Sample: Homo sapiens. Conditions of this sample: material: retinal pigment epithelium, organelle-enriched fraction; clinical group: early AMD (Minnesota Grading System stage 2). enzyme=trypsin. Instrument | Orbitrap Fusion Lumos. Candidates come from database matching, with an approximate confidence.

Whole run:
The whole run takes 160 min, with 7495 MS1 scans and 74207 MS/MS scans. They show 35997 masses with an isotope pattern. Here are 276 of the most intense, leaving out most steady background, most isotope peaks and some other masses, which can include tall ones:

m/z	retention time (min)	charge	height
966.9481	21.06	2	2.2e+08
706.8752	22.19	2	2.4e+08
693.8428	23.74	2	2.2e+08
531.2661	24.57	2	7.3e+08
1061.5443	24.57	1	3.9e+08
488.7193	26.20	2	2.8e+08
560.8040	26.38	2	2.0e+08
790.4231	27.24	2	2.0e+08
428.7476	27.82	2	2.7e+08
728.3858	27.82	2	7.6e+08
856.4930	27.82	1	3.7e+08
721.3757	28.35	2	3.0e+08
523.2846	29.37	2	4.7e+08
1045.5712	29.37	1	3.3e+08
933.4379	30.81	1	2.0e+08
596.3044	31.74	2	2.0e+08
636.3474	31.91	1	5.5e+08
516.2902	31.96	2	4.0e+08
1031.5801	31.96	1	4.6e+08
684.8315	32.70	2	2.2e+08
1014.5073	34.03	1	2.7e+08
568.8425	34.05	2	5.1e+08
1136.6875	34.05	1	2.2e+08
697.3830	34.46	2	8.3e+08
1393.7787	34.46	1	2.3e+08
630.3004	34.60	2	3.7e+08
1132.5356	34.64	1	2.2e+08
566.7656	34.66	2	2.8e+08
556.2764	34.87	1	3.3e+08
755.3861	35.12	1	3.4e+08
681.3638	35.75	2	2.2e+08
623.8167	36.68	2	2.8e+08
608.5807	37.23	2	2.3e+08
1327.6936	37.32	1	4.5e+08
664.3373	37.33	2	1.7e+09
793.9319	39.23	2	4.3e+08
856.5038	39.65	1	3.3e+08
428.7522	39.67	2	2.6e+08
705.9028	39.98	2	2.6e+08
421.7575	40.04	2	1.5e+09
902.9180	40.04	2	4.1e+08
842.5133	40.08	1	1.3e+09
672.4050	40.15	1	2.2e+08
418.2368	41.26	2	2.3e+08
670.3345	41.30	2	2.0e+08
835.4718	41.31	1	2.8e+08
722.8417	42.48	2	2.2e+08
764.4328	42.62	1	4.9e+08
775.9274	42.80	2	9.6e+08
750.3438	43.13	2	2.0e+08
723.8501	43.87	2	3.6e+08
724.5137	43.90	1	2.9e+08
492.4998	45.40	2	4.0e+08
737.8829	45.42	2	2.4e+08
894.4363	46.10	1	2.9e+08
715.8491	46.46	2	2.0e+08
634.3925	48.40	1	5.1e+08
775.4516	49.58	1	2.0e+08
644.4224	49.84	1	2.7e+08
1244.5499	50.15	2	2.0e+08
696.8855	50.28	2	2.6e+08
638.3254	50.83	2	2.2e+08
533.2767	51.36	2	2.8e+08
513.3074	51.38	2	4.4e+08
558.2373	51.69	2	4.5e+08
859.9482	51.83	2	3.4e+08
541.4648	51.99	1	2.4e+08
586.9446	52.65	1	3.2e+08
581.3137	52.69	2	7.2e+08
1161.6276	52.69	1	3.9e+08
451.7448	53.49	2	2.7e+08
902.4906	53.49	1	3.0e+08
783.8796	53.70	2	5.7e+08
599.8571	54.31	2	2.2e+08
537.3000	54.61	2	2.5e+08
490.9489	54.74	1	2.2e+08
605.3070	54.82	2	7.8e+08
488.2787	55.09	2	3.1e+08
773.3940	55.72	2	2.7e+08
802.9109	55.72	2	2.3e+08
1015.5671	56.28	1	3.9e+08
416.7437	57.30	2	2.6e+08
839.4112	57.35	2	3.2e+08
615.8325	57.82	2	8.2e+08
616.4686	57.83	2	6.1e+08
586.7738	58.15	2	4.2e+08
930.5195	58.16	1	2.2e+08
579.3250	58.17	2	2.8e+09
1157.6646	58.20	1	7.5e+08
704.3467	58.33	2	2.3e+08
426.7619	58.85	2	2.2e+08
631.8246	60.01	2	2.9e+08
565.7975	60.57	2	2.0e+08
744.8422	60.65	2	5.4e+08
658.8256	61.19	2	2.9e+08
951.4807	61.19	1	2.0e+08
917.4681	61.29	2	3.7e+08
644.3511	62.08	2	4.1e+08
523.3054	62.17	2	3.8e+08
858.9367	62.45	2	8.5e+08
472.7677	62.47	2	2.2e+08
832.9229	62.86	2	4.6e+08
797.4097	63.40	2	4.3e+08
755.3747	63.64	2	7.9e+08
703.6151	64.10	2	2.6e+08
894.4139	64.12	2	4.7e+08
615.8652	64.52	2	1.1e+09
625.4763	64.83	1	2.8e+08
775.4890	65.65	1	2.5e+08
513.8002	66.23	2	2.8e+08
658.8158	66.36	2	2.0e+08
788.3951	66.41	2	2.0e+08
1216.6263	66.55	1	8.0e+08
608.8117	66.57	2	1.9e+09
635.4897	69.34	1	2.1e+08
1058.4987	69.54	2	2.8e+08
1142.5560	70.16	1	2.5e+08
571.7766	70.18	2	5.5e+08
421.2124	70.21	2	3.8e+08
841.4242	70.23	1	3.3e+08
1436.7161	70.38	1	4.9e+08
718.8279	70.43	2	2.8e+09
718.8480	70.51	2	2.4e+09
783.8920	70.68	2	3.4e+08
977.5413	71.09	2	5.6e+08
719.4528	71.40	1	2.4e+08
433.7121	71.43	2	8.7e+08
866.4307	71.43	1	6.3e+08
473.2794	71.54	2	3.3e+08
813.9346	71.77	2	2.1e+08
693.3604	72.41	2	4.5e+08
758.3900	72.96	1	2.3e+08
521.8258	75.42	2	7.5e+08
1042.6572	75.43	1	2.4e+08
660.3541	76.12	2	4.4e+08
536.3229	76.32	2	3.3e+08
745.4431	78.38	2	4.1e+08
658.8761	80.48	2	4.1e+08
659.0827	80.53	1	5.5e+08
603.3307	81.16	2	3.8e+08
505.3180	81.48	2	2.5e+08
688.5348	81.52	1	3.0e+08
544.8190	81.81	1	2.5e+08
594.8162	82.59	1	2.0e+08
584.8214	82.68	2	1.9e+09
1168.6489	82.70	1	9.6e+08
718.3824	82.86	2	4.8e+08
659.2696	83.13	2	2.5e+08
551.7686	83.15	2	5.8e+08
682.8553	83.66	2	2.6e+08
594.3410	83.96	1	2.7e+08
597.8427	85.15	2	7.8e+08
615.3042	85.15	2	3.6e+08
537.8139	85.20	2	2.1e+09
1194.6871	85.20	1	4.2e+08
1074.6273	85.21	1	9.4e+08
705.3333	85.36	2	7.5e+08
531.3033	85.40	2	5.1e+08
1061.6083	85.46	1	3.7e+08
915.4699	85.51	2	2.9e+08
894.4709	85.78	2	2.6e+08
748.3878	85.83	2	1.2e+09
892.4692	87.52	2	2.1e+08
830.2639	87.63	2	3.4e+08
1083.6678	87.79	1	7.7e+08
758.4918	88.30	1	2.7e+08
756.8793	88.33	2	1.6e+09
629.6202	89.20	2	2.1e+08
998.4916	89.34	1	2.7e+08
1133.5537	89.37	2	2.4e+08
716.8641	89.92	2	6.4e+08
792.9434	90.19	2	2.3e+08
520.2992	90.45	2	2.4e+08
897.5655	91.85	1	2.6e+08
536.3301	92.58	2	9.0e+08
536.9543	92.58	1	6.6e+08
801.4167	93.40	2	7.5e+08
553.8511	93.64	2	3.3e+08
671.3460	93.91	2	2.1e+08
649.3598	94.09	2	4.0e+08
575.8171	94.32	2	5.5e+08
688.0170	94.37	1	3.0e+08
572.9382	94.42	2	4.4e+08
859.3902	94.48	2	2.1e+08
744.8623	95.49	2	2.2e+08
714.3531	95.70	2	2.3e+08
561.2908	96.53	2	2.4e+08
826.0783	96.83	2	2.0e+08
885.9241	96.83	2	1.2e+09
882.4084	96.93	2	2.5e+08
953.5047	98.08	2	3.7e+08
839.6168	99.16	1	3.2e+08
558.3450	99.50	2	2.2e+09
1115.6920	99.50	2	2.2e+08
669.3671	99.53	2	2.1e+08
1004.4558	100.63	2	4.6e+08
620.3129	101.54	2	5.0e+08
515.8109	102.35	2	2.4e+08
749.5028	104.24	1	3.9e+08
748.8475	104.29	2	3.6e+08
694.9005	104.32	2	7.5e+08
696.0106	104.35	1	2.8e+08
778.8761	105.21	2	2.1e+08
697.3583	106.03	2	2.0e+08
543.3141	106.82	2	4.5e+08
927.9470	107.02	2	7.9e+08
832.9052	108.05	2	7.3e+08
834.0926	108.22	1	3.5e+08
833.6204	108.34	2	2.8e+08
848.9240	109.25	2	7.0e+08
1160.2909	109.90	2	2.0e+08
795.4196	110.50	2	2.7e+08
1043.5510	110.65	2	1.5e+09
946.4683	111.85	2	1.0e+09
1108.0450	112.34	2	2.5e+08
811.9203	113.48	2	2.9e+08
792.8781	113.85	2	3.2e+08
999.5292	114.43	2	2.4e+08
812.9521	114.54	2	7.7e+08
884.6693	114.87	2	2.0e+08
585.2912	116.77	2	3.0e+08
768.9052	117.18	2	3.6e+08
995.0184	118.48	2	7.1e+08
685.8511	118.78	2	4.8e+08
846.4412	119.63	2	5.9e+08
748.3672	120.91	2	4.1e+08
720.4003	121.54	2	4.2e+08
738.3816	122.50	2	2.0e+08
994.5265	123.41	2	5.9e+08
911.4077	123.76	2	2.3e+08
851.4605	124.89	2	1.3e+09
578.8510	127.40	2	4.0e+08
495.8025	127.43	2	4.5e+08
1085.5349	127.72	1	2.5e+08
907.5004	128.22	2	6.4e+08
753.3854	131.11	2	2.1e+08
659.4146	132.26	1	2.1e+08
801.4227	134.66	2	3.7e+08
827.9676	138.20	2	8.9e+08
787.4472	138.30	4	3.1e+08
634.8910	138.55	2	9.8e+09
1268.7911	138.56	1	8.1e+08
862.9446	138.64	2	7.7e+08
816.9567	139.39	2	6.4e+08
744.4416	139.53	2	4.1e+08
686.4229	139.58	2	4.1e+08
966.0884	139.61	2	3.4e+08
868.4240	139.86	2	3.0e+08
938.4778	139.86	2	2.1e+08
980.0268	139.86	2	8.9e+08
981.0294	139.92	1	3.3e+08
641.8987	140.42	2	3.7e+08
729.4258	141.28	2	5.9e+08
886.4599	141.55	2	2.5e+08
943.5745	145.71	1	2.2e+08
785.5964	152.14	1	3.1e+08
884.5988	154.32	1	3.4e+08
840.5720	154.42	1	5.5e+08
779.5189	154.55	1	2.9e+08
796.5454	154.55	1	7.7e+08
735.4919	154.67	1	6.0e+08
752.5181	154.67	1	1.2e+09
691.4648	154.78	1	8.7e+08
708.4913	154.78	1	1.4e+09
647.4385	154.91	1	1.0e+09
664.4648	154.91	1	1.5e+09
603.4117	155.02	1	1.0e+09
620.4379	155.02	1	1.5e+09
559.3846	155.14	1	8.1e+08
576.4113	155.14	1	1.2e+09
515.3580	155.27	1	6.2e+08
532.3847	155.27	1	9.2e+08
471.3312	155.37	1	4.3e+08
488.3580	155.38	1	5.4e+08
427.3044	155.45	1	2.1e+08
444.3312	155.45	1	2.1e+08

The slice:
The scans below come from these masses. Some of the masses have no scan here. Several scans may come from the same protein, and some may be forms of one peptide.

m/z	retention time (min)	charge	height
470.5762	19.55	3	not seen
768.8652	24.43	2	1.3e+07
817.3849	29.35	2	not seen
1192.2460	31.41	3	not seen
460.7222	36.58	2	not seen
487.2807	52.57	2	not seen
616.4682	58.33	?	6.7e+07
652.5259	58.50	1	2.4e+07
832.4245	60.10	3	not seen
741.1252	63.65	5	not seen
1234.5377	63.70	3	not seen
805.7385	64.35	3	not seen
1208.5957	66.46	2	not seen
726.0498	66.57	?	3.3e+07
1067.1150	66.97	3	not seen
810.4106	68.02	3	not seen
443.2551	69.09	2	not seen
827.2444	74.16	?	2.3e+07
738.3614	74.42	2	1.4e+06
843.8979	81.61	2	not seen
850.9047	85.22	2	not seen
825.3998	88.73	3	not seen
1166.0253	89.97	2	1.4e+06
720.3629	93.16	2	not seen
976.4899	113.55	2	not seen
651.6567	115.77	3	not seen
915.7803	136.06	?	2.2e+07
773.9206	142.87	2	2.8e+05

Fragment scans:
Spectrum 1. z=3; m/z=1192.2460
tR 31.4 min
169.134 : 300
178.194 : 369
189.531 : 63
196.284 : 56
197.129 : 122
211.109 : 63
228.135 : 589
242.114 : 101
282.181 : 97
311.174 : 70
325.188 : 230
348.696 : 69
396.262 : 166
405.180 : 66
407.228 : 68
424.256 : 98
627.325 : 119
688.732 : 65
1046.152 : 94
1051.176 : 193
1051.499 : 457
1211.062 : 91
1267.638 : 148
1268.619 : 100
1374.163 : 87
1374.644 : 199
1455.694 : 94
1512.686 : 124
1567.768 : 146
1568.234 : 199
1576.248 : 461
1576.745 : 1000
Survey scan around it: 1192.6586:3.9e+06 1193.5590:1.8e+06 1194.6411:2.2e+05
Annotated peaks: 211.109 b2-NH3 | 228.135 b2 | 242.114 int. PGS | 311.174 int. NPV | 325.188 b3 | 396.262 a4 | 405.180 int. PGSY | 407.228 b4-NH3 | 424.256 b4 | 627.325 y6 | 1267.638 y12 | 1374.163 y25++ | 1455.694 y26++ | 1576.248 y29++ | 1576.745 y29++ iso1
Best candidate: LNPVPGSYPTQSC(+71.04)HPHLSPSHPVSQTQHASGQK
Estimated probability: 30%
From: Rhomboid domain-containing protein 2 (RHBDD2, Q6NTF9), if the peptide is right

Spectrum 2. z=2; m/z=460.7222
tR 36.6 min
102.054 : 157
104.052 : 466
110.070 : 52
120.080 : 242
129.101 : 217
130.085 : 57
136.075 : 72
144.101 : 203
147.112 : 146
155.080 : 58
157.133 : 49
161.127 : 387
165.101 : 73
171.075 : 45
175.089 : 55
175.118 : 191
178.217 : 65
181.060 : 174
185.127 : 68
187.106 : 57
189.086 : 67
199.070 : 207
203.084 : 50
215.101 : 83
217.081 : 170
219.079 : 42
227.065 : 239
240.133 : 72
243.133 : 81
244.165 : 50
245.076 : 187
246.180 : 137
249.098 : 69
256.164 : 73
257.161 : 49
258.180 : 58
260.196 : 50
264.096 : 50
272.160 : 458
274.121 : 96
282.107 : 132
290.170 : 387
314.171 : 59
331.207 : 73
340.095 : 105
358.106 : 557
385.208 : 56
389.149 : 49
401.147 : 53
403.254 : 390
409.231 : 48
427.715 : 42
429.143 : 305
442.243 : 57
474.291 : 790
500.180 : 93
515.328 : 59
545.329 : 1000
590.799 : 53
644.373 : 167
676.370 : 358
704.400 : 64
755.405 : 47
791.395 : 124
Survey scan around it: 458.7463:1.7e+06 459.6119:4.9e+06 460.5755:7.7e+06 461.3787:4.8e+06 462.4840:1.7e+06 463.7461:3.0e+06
Annotated peaks: 102.054 a1 | 104.052 imm. M | 129.101 y1-H2O | 130.085 y1-NH3 | 147.112 y1 | 157.133 int. AL-CO | 175.089 int. MA-CO | 185.127 int. AL | 203.084 int. MA | 217.081 a2 | 227.065 b2-H2O | 245.076 b2 | 256.164 int. AAL | 272.160 y2-H2O | 274.121 int. MAA | 290.170 y2 | 358.106 b3-H2O | 389.149 int. DMAA | 403.254 y3 | 429.143 b4-H2O | 474.291 y4 | 500.180 b5-H2O | 545.329 y5 | 676.370 y6 | 791.395 y7
Best candidate: EDMAALE(+14.02)K
Estimated probability: 90%
From: Tubulin alpha-1B chain (TUBA1B, P68363) (or a close relative)

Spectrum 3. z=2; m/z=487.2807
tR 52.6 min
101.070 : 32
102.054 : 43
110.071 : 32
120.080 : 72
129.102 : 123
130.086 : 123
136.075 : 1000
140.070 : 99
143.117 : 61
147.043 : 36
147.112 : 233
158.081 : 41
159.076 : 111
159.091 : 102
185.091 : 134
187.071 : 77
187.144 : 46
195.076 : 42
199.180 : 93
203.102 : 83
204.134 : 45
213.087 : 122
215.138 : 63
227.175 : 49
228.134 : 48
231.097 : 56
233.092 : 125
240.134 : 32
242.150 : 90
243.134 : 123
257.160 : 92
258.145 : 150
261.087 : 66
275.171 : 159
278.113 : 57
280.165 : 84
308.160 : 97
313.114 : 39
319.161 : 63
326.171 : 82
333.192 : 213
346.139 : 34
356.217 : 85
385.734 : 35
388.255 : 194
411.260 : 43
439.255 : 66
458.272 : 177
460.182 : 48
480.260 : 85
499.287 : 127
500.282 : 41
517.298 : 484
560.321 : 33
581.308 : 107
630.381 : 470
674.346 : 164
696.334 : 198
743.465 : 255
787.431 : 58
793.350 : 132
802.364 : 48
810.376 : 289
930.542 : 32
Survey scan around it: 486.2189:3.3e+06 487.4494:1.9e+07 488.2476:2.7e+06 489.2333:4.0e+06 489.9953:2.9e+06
Annotated peaks: 101.070 imm. Q | 102.054 a1 | 129.102 y1-H2O | 130.086 y1-NH3 | 147.112 y1 | 203.102 a2 | 213.087 b2-H2O | 231.097 b2 | 257.160 y2-H2O | 258.145 y2-NH3 | 275.171 y2 | 326.171 b3-H2O | 356.217 int. LLE | 388.255 y3 | 439.255 b4-H2O | 499.287 y4-H2O | 517.298 y4 | 630.381 y5 | 743.465 y6
Best candidate: ETLLEIQK
Estimated probability: 99%
From: Chloride channel CLIC-like protein 1 (CLCC1, Q96S66)

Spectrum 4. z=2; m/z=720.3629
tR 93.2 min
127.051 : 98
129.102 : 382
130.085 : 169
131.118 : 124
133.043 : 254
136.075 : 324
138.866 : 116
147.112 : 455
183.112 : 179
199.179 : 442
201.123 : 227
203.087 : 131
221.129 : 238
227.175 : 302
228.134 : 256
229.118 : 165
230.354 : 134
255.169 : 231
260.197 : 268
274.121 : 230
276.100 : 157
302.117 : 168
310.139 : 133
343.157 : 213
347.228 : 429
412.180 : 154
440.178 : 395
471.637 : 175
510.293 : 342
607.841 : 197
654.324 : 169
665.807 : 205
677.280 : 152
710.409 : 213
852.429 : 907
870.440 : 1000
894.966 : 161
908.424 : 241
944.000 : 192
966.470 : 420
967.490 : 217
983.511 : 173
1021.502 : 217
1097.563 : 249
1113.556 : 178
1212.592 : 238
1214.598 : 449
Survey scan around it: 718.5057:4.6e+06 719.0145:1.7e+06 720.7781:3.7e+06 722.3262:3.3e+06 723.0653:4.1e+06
Annotated peaks: 129.102 y1-H2O | 130.085 y1-NH3 | 133.043 imm. C(cam) | 136.075 imm. Y | 147.112 y1 | 183.112 int. SI-H2O | 201.123 int. SI | 228.134 b3 | 229.118 int. LD | 260.197 y2 | 274.121 int. IC(+57.02) | 343.157 b4 | 347.228 y3 | 440.178 b5-NH3 | 510.293 y4 | 710.409 y6 | 852.429 y7-H2O | 870.440 y7 | 1097.563 y9 | 1212.592 y10
Best candidate: GGLDNIC(+57.02)SIYSLK
Estimated probability: 99%
From: Guanine nucleotide-binding protein G(I)/G(S)/G(T) subunit beta-2 (GNB2, P62879)

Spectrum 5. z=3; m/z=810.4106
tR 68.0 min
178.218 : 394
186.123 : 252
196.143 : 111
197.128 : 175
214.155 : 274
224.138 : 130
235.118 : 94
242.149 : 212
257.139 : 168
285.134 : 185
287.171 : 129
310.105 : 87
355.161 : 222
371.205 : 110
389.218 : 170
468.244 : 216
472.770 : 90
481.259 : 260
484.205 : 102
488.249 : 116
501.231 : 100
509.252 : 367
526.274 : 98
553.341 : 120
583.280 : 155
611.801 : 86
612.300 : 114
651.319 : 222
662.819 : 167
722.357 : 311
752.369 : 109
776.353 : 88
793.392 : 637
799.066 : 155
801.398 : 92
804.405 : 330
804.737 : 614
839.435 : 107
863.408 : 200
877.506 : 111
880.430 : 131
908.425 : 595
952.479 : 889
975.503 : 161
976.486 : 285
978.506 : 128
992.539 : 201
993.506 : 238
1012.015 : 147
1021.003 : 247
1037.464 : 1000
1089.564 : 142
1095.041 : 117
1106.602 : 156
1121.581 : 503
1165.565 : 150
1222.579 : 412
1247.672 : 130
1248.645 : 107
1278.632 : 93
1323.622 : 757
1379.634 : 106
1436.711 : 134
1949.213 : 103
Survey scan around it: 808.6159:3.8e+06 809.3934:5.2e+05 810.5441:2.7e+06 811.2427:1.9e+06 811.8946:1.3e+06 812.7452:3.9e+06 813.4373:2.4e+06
Annotated peaks: 186.123 int. GK | 214.155 a2 | 224.138 b2-H2O | 235.118 int. HP | 242.149 b2 | 257.139 int. FH-CO | 285.134 int. FH | 287.171 int. TGK | 355.161 int. PEQ | 371.205 b3-H2O | 389.218 b3 | 468.244 int. PEQL | 488.249 b8-H2O++ | 509.252 b4-NH3 | 526.274 b4 | 583.280 y10++ | 611.801 y11++ | 612.300 y11++ iso1 | 651.319 y5 | 722.357 y6 | 752.369 b6 | 793.392 y7 | 804.405 p-H2O+++ | 804.737 p-NH3+++ | 839.435 y15++ | 863.408 b7-NH3 | 880.430 b7 | 908.425 y8 | 952.479 y17++ | 975.503 b8-H2O | 976.486 b8-NH3 | 993.506 b8 | 1012.015 y18-H2O++ | 1021.003 y18++ | 1037.464 y9 | 1089.564 b9-NH3 | 1106.602 b9 | 1165.565 y10 | 1222.579 y11 | 1323.622 y12 | 1436.711 y13
Best candidate: QLFHPEQLITGKEDAANNYAR(+14.02)
Estimated probability: 85%
From: Tubulin alpha-1B chain (TUBA1B, P68363) (or a close relative)

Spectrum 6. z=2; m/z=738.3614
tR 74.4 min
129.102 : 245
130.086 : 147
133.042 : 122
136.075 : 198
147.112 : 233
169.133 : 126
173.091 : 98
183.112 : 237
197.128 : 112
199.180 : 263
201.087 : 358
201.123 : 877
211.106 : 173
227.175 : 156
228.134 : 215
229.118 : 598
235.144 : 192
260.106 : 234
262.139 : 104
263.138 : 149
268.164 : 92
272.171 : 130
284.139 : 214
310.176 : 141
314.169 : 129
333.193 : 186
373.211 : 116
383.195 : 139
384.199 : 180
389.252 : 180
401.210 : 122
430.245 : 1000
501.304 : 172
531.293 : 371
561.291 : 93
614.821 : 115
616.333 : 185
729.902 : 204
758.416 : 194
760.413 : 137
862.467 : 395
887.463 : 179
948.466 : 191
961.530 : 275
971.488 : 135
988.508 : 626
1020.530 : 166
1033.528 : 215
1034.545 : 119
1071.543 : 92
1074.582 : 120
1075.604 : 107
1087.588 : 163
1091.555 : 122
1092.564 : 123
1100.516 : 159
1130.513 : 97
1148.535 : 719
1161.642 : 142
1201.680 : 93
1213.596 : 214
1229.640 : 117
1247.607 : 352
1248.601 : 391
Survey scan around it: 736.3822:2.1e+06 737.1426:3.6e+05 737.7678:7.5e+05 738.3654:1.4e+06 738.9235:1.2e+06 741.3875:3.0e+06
Annotated peaks: 129.102 y1-H2O | 130.086 y1-NH3 | 133.042 imm. C(cam) | 147.112 y1 | 201.123 a2 | 211.106 b2-H2O | 228.134 int. NL | 229.118 b2 | 260.106 int. VC(+57.02) | 284.139 int. PW | 310.176 b3-H2O | 333.193 y2 | 430.245 y3 | 531.293 y4 | 758.416 y6 | 887.463 y7 | 971.488 y8-NH3 | 988.508 y8 | 1130.513 y9-H2O | 1148.535 y9 | 1247.607 y10 | 1248.601 y10 iso1
Best candidate: EVVC(+57.02)TENLTPWK
Estimated probability: 99%
From: GPI-anchor transamidase component PIGT (PIGT, Q969N2)

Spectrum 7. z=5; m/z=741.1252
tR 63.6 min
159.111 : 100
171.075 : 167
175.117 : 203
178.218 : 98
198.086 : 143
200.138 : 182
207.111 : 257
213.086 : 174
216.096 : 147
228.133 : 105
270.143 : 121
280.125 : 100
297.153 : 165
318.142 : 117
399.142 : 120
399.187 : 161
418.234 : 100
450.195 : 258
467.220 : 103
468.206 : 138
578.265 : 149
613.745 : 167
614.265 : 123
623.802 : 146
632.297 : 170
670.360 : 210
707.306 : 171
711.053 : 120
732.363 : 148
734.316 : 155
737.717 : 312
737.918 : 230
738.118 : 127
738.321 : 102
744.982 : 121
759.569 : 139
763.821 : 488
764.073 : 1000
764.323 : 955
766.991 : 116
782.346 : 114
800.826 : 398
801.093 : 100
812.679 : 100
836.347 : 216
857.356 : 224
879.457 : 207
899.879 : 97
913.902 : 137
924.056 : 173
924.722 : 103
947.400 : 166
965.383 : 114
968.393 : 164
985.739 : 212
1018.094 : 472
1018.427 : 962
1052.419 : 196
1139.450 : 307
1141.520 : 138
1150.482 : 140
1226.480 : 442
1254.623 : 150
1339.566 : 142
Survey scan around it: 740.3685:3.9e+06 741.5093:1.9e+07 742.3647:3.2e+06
Annotated peaks: 175.117 y1 | 198.086 b2-H2O | 216.096 b2 | 297.153 b3-H2O | 399.187 b4-NH3 | 418.234 y3 | 578.265 y4 | 613.745 y10++ | 632.297 b6-H2O | 707.306 y5 | 737.717 p-NH3^5 | 737.918 p-NH3^5 iso1 | 738.118 p-NH3^5 iso2 | 738.321 p-NH3^5 iso3 | 766.991 y19+++ | 812.679 y20+++ | 836.347 y6 | 947.400 y24+++ | 965.383 y7 | 985.739 y25+++ | 1018.094 y26+++ | 1018.427 y26+++ iso1 | 1052.419 y8 | 1139.450 y9 | 1226.480 y10 | 1339.566 y11
Best candidate: QSVTSFPDADAFHHQVHDDDLLSSSEEEC(+57.02)KDR
Estimated probability: 99%
From: Emerin (EMD, P50402)

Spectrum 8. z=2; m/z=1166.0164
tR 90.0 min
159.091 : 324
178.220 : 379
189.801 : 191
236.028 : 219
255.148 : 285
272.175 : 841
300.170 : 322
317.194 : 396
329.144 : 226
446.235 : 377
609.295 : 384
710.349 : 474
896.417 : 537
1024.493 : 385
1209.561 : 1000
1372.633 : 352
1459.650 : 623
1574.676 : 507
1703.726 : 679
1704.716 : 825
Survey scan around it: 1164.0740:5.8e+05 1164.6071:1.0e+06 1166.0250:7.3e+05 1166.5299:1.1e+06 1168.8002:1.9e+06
Annotated peaks: 159.091 imm. W | 272.175 a2 | 300.170 b2 | 317.194 y2 | 329.144 int. NDV | 446.235 y3 | 609.295 y4 | 710.349 y5 | 896.417 y6 | 1024.493 y7 | 1209.561 y9 | 1372.633 y10 | 1459.650 y11 | 1574.676 y12 | 1703.726 y13 | 1704.716 b14-H2O
Best candidate: WINDVEDSYGQQWTYEQR(+14.02)
Estimated probability: 65%
Could also be: WINDVEDSYGQQWTYE(+14.02)QR, probability 25%
From: Sodium/potassium-transporting ATPase subunit alpha-1 (ATP1A1, P05023)

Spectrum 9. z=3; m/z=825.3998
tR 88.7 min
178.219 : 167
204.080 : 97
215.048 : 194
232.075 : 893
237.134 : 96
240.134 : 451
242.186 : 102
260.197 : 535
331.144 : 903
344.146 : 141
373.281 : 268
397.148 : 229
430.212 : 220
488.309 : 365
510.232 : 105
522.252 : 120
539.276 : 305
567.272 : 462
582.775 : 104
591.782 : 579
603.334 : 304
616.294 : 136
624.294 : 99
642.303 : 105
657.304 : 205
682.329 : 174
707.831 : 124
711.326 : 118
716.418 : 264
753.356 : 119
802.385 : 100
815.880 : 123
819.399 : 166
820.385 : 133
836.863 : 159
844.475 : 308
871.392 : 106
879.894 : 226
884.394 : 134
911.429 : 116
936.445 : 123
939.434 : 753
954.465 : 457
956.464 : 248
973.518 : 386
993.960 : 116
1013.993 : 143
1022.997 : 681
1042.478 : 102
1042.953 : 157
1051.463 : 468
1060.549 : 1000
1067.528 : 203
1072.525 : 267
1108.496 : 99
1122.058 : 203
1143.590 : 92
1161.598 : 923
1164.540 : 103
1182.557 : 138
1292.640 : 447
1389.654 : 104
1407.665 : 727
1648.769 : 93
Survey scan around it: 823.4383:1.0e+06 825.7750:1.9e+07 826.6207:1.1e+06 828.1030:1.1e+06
Annotated peaks: 204.080 a2 | 232.075 b2 | 237.134 int. VH | 242.186 y2-H2O | 260.197 y2 | 331.144 b3 | 344.146 int. LDD | 373.281 y3 | 397.148 int. HGSD | 430.212 b4 | 488.309 y4 | 539.276 a5 | 567.272 b5 | 582.775 b11-H2O++ | 591.782 b11++ | 603.334 y5 | 624.294 b6 | 657.304 b12++ | 707.831 b13++ | 711.326 b7 | 716.418 y6 | 819.399 p-H2O+++ | 844.475 y7 | 879.894 b16++ | 936.445 b17++ | 939.434 b9 | 954.465 y17++ | 973.518 y8 | 1013.993 y18-H2O++ | 1022.997 y18++ | 1042.953 b19-NH3++ | 1051.463 b19++ | 1060.549 y9 | 1067.528 b10 | 1072.525 y19++ | 1122.058 y20++ | 1143.590 y10-H2O | 1161.598 y10 | 1164.540 b21++ | 1182.557 b11 | 1292.640 y11 | 1389.654 y12-H2O | 1407.665 y12
Best candidate: AC(+57.02)VVHGSDLKDMTSEQLDDILK
Estimated probability: 99%
From: Sodium/potassium-transporting ATPase subunit alpha-1 (ATP1A1, P05023)

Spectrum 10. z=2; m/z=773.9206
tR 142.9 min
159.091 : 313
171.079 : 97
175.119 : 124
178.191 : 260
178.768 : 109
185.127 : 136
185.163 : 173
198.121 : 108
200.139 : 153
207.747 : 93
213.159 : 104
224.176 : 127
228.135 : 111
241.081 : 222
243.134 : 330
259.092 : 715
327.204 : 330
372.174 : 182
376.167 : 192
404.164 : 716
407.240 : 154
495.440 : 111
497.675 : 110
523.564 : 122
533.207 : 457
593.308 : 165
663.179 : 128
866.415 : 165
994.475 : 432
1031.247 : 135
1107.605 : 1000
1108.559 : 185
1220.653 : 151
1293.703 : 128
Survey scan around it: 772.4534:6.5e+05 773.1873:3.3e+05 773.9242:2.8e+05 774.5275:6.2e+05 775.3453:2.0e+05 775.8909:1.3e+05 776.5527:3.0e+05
Annotated peaks: 159.091 imm. W | 175.119 y1 | 185.163 a2 | 213.159 b2 | 327.204 b3 | 593.308 y5 | 866.415 y7 | 994.475 y8 | 1220.653 y10
Best candidate: VLNLIQSWAD(+14.02)AFR
Estimated probability: 35%
Could also be: VLNLIQSWADAFR(+14.02), probability 25%
From: Target of Myb1 membrane trafficking protein (TOM1, O60784), if the peptide is right

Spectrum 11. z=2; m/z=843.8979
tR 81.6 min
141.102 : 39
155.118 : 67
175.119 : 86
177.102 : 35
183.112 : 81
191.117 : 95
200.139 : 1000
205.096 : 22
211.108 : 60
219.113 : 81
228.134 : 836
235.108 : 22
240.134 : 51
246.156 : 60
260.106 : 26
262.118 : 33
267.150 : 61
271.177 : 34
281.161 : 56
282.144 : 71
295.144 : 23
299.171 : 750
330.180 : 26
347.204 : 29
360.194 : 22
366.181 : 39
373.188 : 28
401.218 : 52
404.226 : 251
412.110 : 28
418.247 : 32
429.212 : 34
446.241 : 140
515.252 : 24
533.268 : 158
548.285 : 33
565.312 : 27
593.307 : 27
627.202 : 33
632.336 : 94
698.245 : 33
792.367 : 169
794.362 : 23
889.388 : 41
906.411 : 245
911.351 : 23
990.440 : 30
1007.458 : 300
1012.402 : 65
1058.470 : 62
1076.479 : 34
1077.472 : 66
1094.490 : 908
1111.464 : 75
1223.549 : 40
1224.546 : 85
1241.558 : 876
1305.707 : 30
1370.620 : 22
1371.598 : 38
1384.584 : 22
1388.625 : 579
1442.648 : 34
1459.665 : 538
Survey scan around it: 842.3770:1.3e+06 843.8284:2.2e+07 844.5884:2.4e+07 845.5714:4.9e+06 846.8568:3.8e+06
Annotated peaks: 175.119 y1 | 191.117 int. AF-CO | 200.139 a2 | 211.108 b2-NH3 | 219.113 int. AF | 228.134 b2 | 235.108 int. FS | 246.156 y2 | 260.106 int. C(+57.02)V | 267.150 int. FF-CO | 271.177 a3 | 281.161 b3-H2O | 282.144 b3-NH3 | 295.144 int. FF | 299.171 b3 | 330.180 y3-NH3 | 347.204 y3 | 366.181 int. AFF | 404.226 y4 | 418.247 a4 | 429.212 b4-NH3 | 446.241 b4 | 515.252 y5-H2O | 533.268 y5 | 565.312 a5 | 593.307 b5 | 632.336 y6 | 792.367 y7 | 889.388 y8-NH3 | 906.411 y8 | 990.440 y9-NH3 | 1007.458 y9 | 1076.479 y10-H2O | 1077.472 y10-NH3 | 1094.490 y10 | 1223.549 y11-H2O | 1241.558 y11 | 1370.620 y12-H2O | 1371.598 y12-NH3 | 1388.625 y12 | 1442.648 y13-NH3 | 1459.665 y13
Best candidate: NIAFFSTNC(+57.02)VEGTAR
Estimated probability: 99%
From: Sodium/potassium-transporting ATPase subunit alpha-1 (ATP1A1, P05023)

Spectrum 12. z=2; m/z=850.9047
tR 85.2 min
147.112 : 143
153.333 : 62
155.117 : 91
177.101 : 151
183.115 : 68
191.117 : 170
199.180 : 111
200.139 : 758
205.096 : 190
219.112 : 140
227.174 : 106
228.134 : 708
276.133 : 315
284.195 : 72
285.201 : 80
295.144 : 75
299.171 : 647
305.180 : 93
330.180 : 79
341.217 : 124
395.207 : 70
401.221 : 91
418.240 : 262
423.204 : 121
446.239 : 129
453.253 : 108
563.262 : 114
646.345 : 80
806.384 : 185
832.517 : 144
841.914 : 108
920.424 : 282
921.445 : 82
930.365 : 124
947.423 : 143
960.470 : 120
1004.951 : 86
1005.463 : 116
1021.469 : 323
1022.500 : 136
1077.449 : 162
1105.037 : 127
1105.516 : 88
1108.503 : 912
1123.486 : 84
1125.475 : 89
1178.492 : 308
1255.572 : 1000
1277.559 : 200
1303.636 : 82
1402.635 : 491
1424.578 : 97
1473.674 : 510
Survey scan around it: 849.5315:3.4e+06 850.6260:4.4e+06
Compared with scan 11, this peptide measures about 14.01 Da heavier. Shared peaks include that scan's b2, b3 and b4. Shifted by that mass: scan 11's y4 to 418.240, y6 to 646.345, y7 to 806.384, y8 to 920.424, y9 to 1021.469.
Annotated peaks: 191.117 int. AF-CO | 200.139 a2 | 219.112 int. AF | 228.134 b2 | 295.144 int. FF | 299.171 b3 | 418.240 y4 | 446.239 b4 | 646.345 y6 | 806.384 y7 | 920.424 y8 | 1021.469 y9 | 1108.503 y10 | 1255.572 y11 | 1402.635 y12 | 1473.674 y13
Best candidate: NIAFFSTNC(+57.02)VEGTAR(+14.02)
Estimated probability: 80%
From: Sodium/potassium-transporting ATPase subunit alpha-1 (ATP1A1, P05023), if the peptide is right

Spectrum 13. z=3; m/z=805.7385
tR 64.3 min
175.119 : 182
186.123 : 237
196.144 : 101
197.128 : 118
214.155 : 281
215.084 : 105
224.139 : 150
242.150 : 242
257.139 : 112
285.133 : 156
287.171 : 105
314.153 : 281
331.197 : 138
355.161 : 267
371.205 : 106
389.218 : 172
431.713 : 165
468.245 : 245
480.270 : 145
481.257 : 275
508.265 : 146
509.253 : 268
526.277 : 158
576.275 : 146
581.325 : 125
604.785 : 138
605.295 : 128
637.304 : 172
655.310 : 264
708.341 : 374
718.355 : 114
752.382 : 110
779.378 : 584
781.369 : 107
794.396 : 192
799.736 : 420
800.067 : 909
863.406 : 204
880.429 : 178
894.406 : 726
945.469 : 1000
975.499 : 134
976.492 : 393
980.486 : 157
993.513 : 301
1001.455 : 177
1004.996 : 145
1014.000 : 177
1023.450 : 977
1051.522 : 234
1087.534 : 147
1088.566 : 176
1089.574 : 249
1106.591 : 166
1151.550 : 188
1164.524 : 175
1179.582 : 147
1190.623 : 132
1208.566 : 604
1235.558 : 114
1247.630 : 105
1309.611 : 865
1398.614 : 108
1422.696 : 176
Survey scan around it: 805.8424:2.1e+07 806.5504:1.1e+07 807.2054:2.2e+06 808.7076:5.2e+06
Relative to scan 5, the neutral mass is about 14.02 Da lighter. Shared peaks include scan 5's b2, b3, b4, b7, b8 and b9. Moved by the same mass: that scan's y5 to 637.304, y6 to 708.341, y7 to 779.378, y8 to 894.406, y9 to 1023.450.
Annotated peaks: 175.119 y1 | 186.123 int. GK | 214.155 a2 | 224.139 b2-H2O | 242.150 b2 | 257.139 int. FH-CO | 285.133 int. FH | 287.171 int. TGK | 355.161 int. PEQ | 371.205 b3-H2O | 389.218 b3 | 431.713 b7-H2O++ | 468.245 int. PEQL | 508.265 b4-H2O | 509.253 b4-NH3 | 526.277 b4 | 576.275 y10++ | 581.325 int. PEQLI | 604.785 y11++ | 637.304 y5 | 655.310 y12++ | 708.341 y6 | 779.378 y7 | 799.736 p-H2O+++ | 800.067 p-NH3+++ | 863.406 b7-NH3 | 880.429 b7 | 894.406 y8 | 945.469 y17++ | 975.499 b8-H2O | 976.492 b8-NH3 | 993.513 b8 | 1004.996 y18-H2O++ | 1014.000 y18++ | 1023.450 y9 | 1087.534 y19++ | 1089.574 b9-NH3 | 1106.591 b9 | 1151.550 y10 | 1190.623 b10-NH3 | 1208.566 y11 | 1247.630 b11-NH3 | 1309.611 y12 | 1422.696 y13
Best candidate: QLFHPEQLITGKEDAANNYAR
Estimated probability: 99%
From: Tubulin alpha-1B chain (TUBA1B, P68363) (or a close relative)

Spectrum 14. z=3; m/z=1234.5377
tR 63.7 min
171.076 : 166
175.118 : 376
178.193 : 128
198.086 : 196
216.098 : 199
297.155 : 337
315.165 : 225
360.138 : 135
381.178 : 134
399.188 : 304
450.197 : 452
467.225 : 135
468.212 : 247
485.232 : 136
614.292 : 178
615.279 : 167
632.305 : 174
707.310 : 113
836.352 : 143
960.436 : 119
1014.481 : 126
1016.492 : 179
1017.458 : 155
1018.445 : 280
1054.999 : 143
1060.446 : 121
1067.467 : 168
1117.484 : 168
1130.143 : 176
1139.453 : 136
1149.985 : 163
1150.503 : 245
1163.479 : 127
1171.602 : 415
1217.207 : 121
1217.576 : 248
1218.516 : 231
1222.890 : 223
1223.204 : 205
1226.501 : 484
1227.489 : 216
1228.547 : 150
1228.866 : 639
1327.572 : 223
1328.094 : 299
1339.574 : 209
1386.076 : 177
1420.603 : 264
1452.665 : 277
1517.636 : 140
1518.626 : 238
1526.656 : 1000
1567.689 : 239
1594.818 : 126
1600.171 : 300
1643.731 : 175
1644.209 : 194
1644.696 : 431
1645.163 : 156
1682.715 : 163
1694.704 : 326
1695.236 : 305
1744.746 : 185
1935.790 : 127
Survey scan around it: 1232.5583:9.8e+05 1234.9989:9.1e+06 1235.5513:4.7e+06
Same neutral mass as scan 7, in a different charge state and at about the same time. Shared peaks include that scan's b2, y1, y5, y6, y9, y10 and y11.
Annotated peaks: 175.118 y1 | 198.086 b2-H2O | 216.098 b2 | 297.155 b3-H2O | 315.165 b3 | 399.188 b4-NH3 | 485.232 b5-H2O | 632.305 b6-H2O | 707.310 y5 | 836.352 y6 | 1139.453 y9 | 1149.985 y19++ | 1218.516 y20++ | 1226.501 y10 | 1228.547 p-H2O+++ | 1228.866 p-NH3+++ | 1327.572 y22++ | 1339.574 y11 | 1420.603 y24++ | 1452.665 y12 | 1517.636 y26-H2O++ | 1526.656 y26++ | 1567.689 y13 | 1600.171 y27++ | 1682.715 y14
Best candidate: QSVTSFPDADAFHHQVHDDDLLSSSEEEC(+57.02)KDR
Estimated probability: 99%
From: Emerin (EMD, P50402)

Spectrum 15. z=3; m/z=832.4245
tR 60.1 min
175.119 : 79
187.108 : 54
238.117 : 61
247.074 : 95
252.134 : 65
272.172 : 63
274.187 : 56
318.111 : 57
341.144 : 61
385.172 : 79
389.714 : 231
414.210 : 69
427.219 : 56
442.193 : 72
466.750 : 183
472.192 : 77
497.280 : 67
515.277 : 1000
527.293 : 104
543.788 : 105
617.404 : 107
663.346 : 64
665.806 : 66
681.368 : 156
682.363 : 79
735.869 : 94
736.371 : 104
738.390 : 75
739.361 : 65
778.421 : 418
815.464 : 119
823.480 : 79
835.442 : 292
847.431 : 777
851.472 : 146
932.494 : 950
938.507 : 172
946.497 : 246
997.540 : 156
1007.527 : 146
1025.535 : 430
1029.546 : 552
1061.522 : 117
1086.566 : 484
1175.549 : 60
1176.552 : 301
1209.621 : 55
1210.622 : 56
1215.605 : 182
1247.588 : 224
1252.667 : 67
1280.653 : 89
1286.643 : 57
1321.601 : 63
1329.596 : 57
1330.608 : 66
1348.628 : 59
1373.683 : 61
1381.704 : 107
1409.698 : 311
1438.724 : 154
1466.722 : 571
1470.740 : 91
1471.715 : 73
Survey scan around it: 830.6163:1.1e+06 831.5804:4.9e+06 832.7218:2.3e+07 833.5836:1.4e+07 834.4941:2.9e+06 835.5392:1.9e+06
Annotated peaks: 175.119 y1 | 252.134 int. GPP | 272.172 y2 | 385.172 int. PSAE | 389.714 y8++ | 414.210 b4 | 442.193 int. PSAEG | 466.750 y10++ | 497.280 y5 | 515.277 y11++ | 527.293 b5 | 543.788 y12++ | 681.368 y7 | 735.869 y16++ | 736.371 y16++ iso1 | 738.390 b7 | 778.421 y8 | 823.480 a8 | 835.442 y9 | 851.472 b8 | 932.494 y10 | 938.507 b9 | 997.540 a10 | 1007.527 b10-H2O | 1025.535 b10 | 1029.546 y11 | 1086.566 y12 | 1209.621 b12 | 1210.622 b12 iso1 | 1215.605 y13 | 1252.667 a13 | 1280.653 b13 | 1286.643 y14 | 1373.683 y15 | 1381.704 a14 | 1409.698 b14 | 1438.724 a15 | 1466.722 b15 | 1470.740 y16
Best candidate: AADRLPNLSSPSAEGPPGPPSGPAPR
Estimated probability: 99%
From: Target of Myb1 membrane trafficking protein (TOM1, O60784)

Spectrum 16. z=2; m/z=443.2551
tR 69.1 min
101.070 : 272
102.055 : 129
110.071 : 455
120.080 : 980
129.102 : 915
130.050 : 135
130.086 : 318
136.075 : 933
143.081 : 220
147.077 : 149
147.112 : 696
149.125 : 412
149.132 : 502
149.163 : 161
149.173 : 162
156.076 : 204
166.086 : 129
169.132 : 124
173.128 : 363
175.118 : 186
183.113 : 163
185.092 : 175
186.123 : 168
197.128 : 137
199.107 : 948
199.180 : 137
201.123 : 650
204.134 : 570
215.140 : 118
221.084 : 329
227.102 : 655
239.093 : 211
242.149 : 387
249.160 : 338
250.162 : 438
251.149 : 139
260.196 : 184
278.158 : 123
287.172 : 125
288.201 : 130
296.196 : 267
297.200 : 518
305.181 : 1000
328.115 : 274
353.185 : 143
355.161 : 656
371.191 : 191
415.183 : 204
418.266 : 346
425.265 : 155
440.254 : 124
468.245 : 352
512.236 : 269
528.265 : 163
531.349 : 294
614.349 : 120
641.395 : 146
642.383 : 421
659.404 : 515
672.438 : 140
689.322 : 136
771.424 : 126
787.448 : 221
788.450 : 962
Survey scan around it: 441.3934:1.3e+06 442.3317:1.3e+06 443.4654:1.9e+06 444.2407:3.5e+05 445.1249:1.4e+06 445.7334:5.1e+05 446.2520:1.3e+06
Annotated peaks: 101.070 imm. Q | 102.055 imm. E | 129.102 y1-H2O | 130.086 y1-NH3 | 147.112 y1 | 186.123 y2-H2O | 197.128 int. IT-H2O | 199.107 a2 | 201.123 y4-NH3++ | 204.134 y2 | 215.140 int. IT | 227.102 b2 | 242.149 int. QL | 287.172 y3-H2O | 305.181 y3 | 355.161 b3 | 371.191 int. EQL | 418.266 y4 | 468.245 b4 | 531.349 y5 | 641.395 y6-H2O | 642.383 y6-NH3 | 659.404 y6 | 771.424 y7-NH3 | 788.450 y7
Best candidate: PEQLITGK
Estimated probability: 99%
From: Tubulin alpha-1B chain (TUBA1B, P68363) (or a close relative)

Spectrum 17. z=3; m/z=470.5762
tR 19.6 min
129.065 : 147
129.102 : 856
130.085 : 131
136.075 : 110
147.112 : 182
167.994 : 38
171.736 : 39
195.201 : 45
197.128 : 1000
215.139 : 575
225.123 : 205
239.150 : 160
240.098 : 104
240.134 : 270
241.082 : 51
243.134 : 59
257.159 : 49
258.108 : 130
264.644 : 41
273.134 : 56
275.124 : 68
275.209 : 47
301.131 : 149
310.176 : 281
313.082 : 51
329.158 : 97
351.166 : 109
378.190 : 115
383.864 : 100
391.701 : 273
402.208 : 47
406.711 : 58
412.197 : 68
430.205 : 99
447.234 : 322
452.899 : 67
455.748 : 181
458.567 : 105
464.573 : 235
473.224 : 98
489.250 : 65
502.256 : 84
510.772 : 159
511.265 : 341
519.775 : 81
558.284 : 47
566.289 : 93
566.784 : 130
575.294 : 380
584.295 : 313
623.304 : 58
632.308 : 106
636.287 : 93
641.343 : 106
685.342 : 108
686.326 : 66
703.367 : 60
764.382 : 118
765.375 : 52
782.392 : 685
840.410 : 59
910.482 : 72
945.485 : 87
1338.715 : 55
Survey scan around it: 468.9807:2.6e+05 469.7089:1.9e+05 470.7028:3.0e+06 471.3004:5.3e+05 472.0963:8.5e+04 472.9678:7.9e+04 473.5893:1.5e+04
Annotated peaks: 129.102 y1-H2O | 130.085 y1-NH3 | 136.075 imm. Y | 147.112 y1 | 215.139 a2 | 225.123 b2-H2O | 240.098 int. EQ-H2O | 243.134 b2 | 257.159 int. QK | 258.108 int. EQ | 273.134 int. HY-CO | 275.124 int. HH | 301.131 int. HY | 310.176 y2 | 391.701 y6++ | 430.205 y3-NH3 | 447.234 y3 | 455.748 y7++ | 464.573 p-H2O+++ | 473.224 int. PTHH | 510.772 y8-H2O++ | 511.265 y8-NH3++ | 519.775 y8++ | 575.294 y9-H2O++ | 584.295 y4 | 623.304 b10-H2O++ | 632.308 b10++ | 636.287 int. PTHHY | 685.342 y5 | 764.382 y6-H2O | 782.392 y6 | 910.482 y7 | 945.485 b8-H2O
Best candidate: ELEQKPTHHYK
Estimated probability: 99%
From: WD repeat-containing protein 81 (WDR81, Q562E7)

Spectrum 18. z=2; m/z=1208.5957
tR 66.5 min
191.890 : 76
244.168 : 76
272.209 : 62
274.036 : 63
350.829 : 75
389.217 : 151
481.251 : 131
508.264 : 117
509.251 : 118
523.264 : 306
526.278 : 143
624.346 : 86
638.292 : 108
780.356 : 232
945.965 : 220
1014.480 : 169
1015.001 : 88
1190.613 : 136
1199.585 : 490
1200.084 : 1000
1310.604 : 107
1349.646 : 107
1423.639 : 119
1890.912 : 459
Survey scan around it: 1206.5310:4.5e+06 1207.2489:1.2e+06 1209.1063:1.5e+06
Relative to scan 13, the neutral mass is about 0.98 Da heavier. The peaks in common include that scan's b3 and b4. Moved by the same mass, divided by the ion's charge: scan 13's y5 to 638.292, y7 to 780.356, y12 to 1310.604, y17++ to 945.965, y18++ to 1014.480.
Annotated peaks: 389.217 b3 | 508.264 b4-H2O | 509.251 b4-NH3 | 523.264 y4 | 526.278 b4 | 638.292 y5 | 780.356 y7 | 945.965 y17++ | 1014.480 y18++ | 1190.613 b10-NH3 | 1199.585 p-H2O++ | 1200.084 p-NH3++ | 1310.604 y12 | 1890.912 y17
Best candidate: QLFHPEQLITGKEDAAN(+0.98)NYAR
Estimated probability: 90%
From: Tubulin alpha-1B chain (TUBA1B, P68363) (or a close relative)

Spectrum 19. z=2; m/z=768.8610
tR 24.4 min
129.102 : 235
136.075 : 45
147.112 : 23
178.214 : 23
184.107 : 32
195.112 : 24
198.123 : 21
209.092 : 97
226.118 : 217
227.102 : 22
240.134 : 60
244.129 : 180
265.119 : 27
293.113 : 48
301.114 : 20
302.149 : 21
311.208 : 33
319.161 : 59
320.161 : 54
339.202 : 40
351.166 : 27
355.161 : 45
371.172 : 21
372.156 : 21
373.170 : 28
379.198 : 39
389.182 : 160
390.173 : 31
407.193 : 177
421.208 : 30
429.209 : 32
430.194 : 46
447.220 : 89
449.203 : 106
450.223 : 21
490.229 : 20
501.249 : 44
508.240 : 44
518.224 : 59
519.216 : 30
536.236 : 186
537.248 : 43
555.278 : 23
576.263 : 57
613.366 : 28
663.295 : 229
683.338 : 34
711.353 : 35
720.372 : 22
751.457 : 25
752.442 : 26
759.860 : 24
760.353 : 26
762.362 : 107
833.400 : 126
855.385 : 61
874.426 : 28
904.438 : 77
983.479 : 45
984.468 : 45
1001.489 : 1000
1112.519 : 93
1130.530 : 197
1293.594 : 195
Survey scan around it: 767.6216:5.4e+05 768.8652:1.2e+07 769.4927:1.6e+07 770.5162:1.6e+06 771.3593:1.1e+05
Annotated peaks: 129.102 y1-H2O | 136.075 imm. Y | 147.112 y1 | 226.118 b2-H2O | 227.102 b2-NH3 | 240.134 int. PAA | 244.129 b2 | 265.119 int. YE-CO | 293.113 int. YE | 301.114 int. QGD | 319.161 y3 | 339.202 int. PAAV | 373.170 y7-NH3++ | 379.198 a3 | 389.182 b3-H2O | 407.193 b3 | 421.208 int. KYE | 429.209 y4-H2O | 430.194 y4-NH3 | 447.220 y4 | 501.249 y10++ | 508.240 a4 | 518.224 b4-H2O | 536.236 b4 | 537.248 b10-NH3++ | 555.278 int. PAAVSE | 576.263 y5 | 663.295 y6 | 711.353 y13++ | 759.860 p-H2O++ | 760.353 p-NH3++ | 762.362 y7 | 833.400 y8 | 874.426 b8 | 904.438 y9 | 983.479 y10-H2O | 984.468 y10-NH3 | 1001.489 y10 | 1112.519 y11-H2O | 1130.530 y11 | 1293.594 y12
Best candidate: DKYEPAAVSEQGDK
Estimated probability: 99%
From: Sodium/potassium-transporting ATPase subunit alpha-1 (ATP1A1, P05023)

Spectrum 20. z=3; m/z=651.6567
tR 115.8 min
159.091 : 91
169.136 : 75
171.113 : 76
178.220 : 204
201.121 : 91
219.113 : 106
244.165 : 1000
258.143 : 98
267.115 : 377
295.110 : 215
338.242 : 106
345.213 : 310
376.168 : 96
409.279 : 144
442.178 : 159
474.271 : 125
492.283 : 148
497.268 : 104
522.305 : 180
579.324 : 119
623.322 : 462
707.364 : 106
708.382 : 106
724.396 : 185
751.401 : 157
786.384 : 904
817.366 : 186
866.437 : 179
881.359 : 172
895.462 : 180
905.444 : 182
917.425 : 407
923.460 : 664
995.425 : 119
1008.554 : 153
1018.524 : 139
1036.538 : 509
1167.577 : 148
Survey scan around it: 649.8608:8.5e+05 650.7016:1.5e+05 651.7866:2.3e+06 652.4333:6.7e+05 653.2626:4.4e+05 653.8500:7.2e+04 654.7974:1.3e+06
Annotated peaks: 171.113 b2 | 244.165 y2 | 267.115 int. MY-CO | 295.110 int. MY | 345.213 y3 | 442.178 int. YMF | 474.271 y4-H2O | 492.283 y4 | 522.305 b5 | 579.324 b6 | 623.322 y5 | 751.401 b8 | 786.384 y6 | 866.437 b9 | 895.462 a10 | 905.444 b10-H2O | 917.425 y7 | 923.460 b10 | 1018.524 b11-H2O | 1036.538 b11 | 1167.577 b12
Best candidate: GLTLHGATN(+0.98)GLMYMFTPK
Estimated probability: 98%
From: Sodium- and chloride-dependent transporter XTRP3 (SLC6A20, Q9NP91)

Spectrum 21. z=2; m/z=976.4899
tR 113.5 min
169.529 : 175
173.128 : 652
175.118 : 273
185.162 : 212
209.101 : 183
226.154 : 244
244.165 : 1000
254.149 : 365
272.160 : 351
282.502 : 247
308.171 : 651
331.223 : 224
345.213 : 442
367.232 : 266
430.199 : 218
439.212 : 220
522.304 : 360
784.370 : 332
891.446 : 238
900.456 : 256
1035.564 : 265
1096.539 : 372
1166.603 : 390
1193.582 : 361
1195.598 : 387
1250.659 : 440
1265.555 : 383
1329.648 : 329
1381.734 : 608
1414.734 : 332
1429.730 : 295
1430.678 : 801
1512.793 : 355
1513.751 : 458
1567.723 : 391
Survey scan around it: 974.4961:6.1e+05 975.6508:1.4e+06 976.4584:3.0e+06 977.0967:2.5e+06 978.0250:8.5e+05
Compared with scan 20, the neutral mass is about 0.98 Da lighter. Recurring here: that scan's b5, y2 and y3. Shifted by that mass: that scan's b11 to 1035.564, b12 to 1166.603.
Annotated peaks: 226.154 y2-H2O | 244.165 y2 | 254.149 b3-H2O | 272.160 b3 | 308.171 int. LHG | 345.213 y3 | 367.232 b4-H2O | 522.304 b5 | 784.370 y14++ | 891.446 y16++ | 1035.564 b11 | 1166.603 b12 | 1329.648 b13 | 1430.678 y13 | 1567.723 y14
Best candidate: GLTLHGATNGLMYMFTPK
Estimated probability: 99%
From: Sodium- and chloride-dependent transporter XTRP3 (SLC6A20, Q9NP91)

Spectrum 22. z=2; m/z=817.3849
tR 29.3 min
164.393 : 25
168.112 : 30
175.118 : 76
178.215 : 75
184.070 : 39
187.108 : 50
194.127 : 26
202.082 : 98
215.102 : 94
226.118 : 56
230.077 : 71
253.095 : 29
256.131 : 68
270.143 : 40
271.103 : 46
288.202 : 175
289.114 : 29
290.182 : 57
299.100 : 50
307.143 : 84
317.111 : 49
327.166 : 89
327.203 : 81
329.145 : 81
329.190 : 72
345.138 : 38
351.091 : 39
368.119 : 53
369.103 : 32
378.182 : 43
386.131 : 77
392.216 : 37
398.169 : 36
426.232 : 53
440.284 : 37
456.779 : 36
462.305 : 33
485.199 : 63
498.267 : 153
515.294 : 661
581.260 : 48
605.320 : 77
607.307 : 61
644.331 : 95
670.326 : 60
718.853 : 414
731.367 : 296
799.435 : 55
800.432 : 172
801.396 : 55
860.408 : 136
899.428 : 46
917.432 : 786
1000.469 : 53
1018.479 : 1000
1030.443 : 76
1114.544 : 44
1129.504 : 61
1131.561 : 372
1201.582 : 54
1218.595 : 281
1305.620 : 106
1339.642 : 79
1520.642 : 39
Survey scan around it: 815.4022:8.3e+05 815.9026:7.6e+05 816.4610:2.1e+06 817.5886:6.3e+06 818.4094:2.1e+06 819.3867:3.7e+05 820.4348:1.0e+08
Annotated peaks: 184.070 int. NS-H2O | 187.108 a2 | 202.082 int. NS | 215.102 b2 | 226.118 int. PQ | 230.077 int. DN | 271.103 int. NSS-H2O | 289.114 int. NSS | 290.182 y2 | 299.100 int. DNS-H2O | 317.111 int. DNS | 327.166 int. PQT | 329.145 b3 | 398.169 b4-H2O | 485.199 b5-H2O | 498.267 y4-NH3 | 515.294 y4 | 644.331 y5 | 731.367 y6 | 860.408 y7 | 899.428 y8-H2O | 917.432 y8 | 1000.469 y9-H2O | 1018.479 y9 | 1114.544 y10-NH3 | 1131.561 y10 | 1218.595 y11 | 1305.620 y12
Best candidate: VDNSSLTGESEPQTR(+14.02)
Estimated probability: 55%
From: Sodium/potassium-transporting ATPase subunit alpha-1 (ATP1A1, P05023) (or a close relative), if the peptide is right

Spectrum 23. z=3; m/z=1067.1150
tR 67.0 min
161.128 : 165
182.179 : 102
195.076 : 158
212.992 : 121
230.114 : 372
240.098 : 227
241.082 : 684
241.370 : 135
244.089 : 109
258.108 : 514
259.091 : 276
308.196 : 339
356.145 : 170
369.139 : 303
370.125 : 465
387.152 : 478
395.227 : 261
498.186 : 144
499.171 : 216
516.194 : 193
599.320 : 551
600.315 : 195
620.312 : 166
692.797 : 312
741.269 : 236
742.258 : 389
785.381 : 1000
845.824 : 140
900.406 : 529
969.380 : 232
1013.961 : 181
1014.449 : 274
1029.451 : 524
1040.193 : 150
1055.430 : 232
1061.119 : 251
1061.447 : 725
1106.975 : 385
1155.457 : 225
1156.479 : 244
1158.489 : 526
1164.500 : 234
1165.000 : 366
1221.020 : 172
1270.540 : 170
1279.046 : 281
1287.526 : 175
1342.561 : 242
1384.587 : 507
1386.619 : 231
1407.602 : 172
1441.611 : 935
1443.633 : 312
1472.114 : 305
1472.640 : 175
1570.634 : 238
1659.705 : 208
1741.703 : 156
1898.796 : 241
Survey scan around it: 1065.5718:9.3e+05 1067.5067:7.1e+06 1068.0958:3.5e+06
Annotated peaks: nothing assigned
Best candidate: no confident match

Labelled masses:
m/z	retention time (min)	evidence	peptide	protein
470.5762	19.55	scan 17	ELEQKPTHHYK	WDR81
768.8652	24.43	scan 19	DKYEPAAVSEQGDK	ATP1A1
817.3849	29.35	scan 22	VDNSSLTGESEPQTR(+14.02) (uncertain)	ATP1A1 (or a close relative), if the peptide is right
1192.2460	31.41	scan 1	LNPVPGSYPTQSC(+71.04)HPHLSPSHPVSQTQHASGQK (only a guess)	RHBDD2, if the peptide is right
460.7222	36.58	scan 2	EDMAALE(+14.02)K	TUBA1B (or a close relative)
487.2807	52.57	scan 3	ETLLEIQK	CLCC1
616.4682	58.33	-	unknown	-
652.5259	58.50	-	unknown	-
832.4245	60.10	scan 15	AADRLPNLSSPSAEGPPGPPSGPAPR	TOM1
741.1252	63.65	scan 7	QSVTSFPDADAFHHQVHDDDLLSSSEEEC(+57.02)KDR	EMD
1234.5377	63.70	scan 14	QSVTSFPDADAFHHQVHDDDLLSSSEEEC(+57.02)KDR	EMD
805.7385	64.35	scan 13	QLFHPEQLITGKEDAANNYAR	TUBA1B (or a close relative)
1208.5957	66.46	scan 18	QLFHPEQLITGKEDAAN(+0.98)NYAR	TUBA1B (or a close relative)
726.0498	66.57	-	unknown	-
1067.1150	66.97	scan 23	unknown	-
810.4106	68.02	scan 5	QLFHPEQLITGKEDAANNYAR(+14.02)	TUBA1B (or a close relative)
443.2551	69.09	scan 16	PEQLITGK	TUBA1B (or a close relative)
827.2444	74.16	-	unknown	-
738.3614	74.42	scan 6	EVVC(+57.02)TENLTPWK	PIGT
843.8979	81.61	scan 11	NIAFFSTNC(+57.02)VEGTAR	ATP1A1
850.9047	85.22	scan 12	NIAFFSTNC(+57.02)VEGTAR(+14.02) (uncertain)	ATP1A1, if the peptide is right
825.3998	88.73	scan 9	AC(+57.02)VVHGSDLKDMTSEQLDDILK	ATP1A1
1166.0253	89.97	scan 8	WINDVEDSYGQQWTYEQR(+14.02) (site uncertain)	ATP1A1
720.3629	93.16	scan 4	GGLDNIC(+57.02)SIYSLK	GNB2
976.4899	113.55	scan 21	GLTLHGATNGLMYMFTPK	SLC6A20
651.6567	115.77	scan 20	GLTLHGATN(+0.98)GLMYMFTPK	SLC6A20
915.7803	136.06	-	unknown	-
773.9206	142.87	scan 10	VLNLIQSWAD(+14.02)AFR (only a guess)	TOM1, if the peptide is right

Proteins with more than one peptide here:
- Scans 2, 5, 13, 16 and 18: 3 peptides of Tubulin alpha-1B chain (TUBA1B, P68363). These scans cover residues 85-105 and 423-430 of its 451 residues. Each could also come from a close relative.
- Scans 8, 9, 11 and 19: 4 peptides of Sodium/potassium-transporting ATPase subunit alpha-1 (ATP1A1, P05023). These scans cover residues 8-21, 241-255, 662-683 and 894-911 of its 1023 residues. Scans 12 and 22 may belong here too.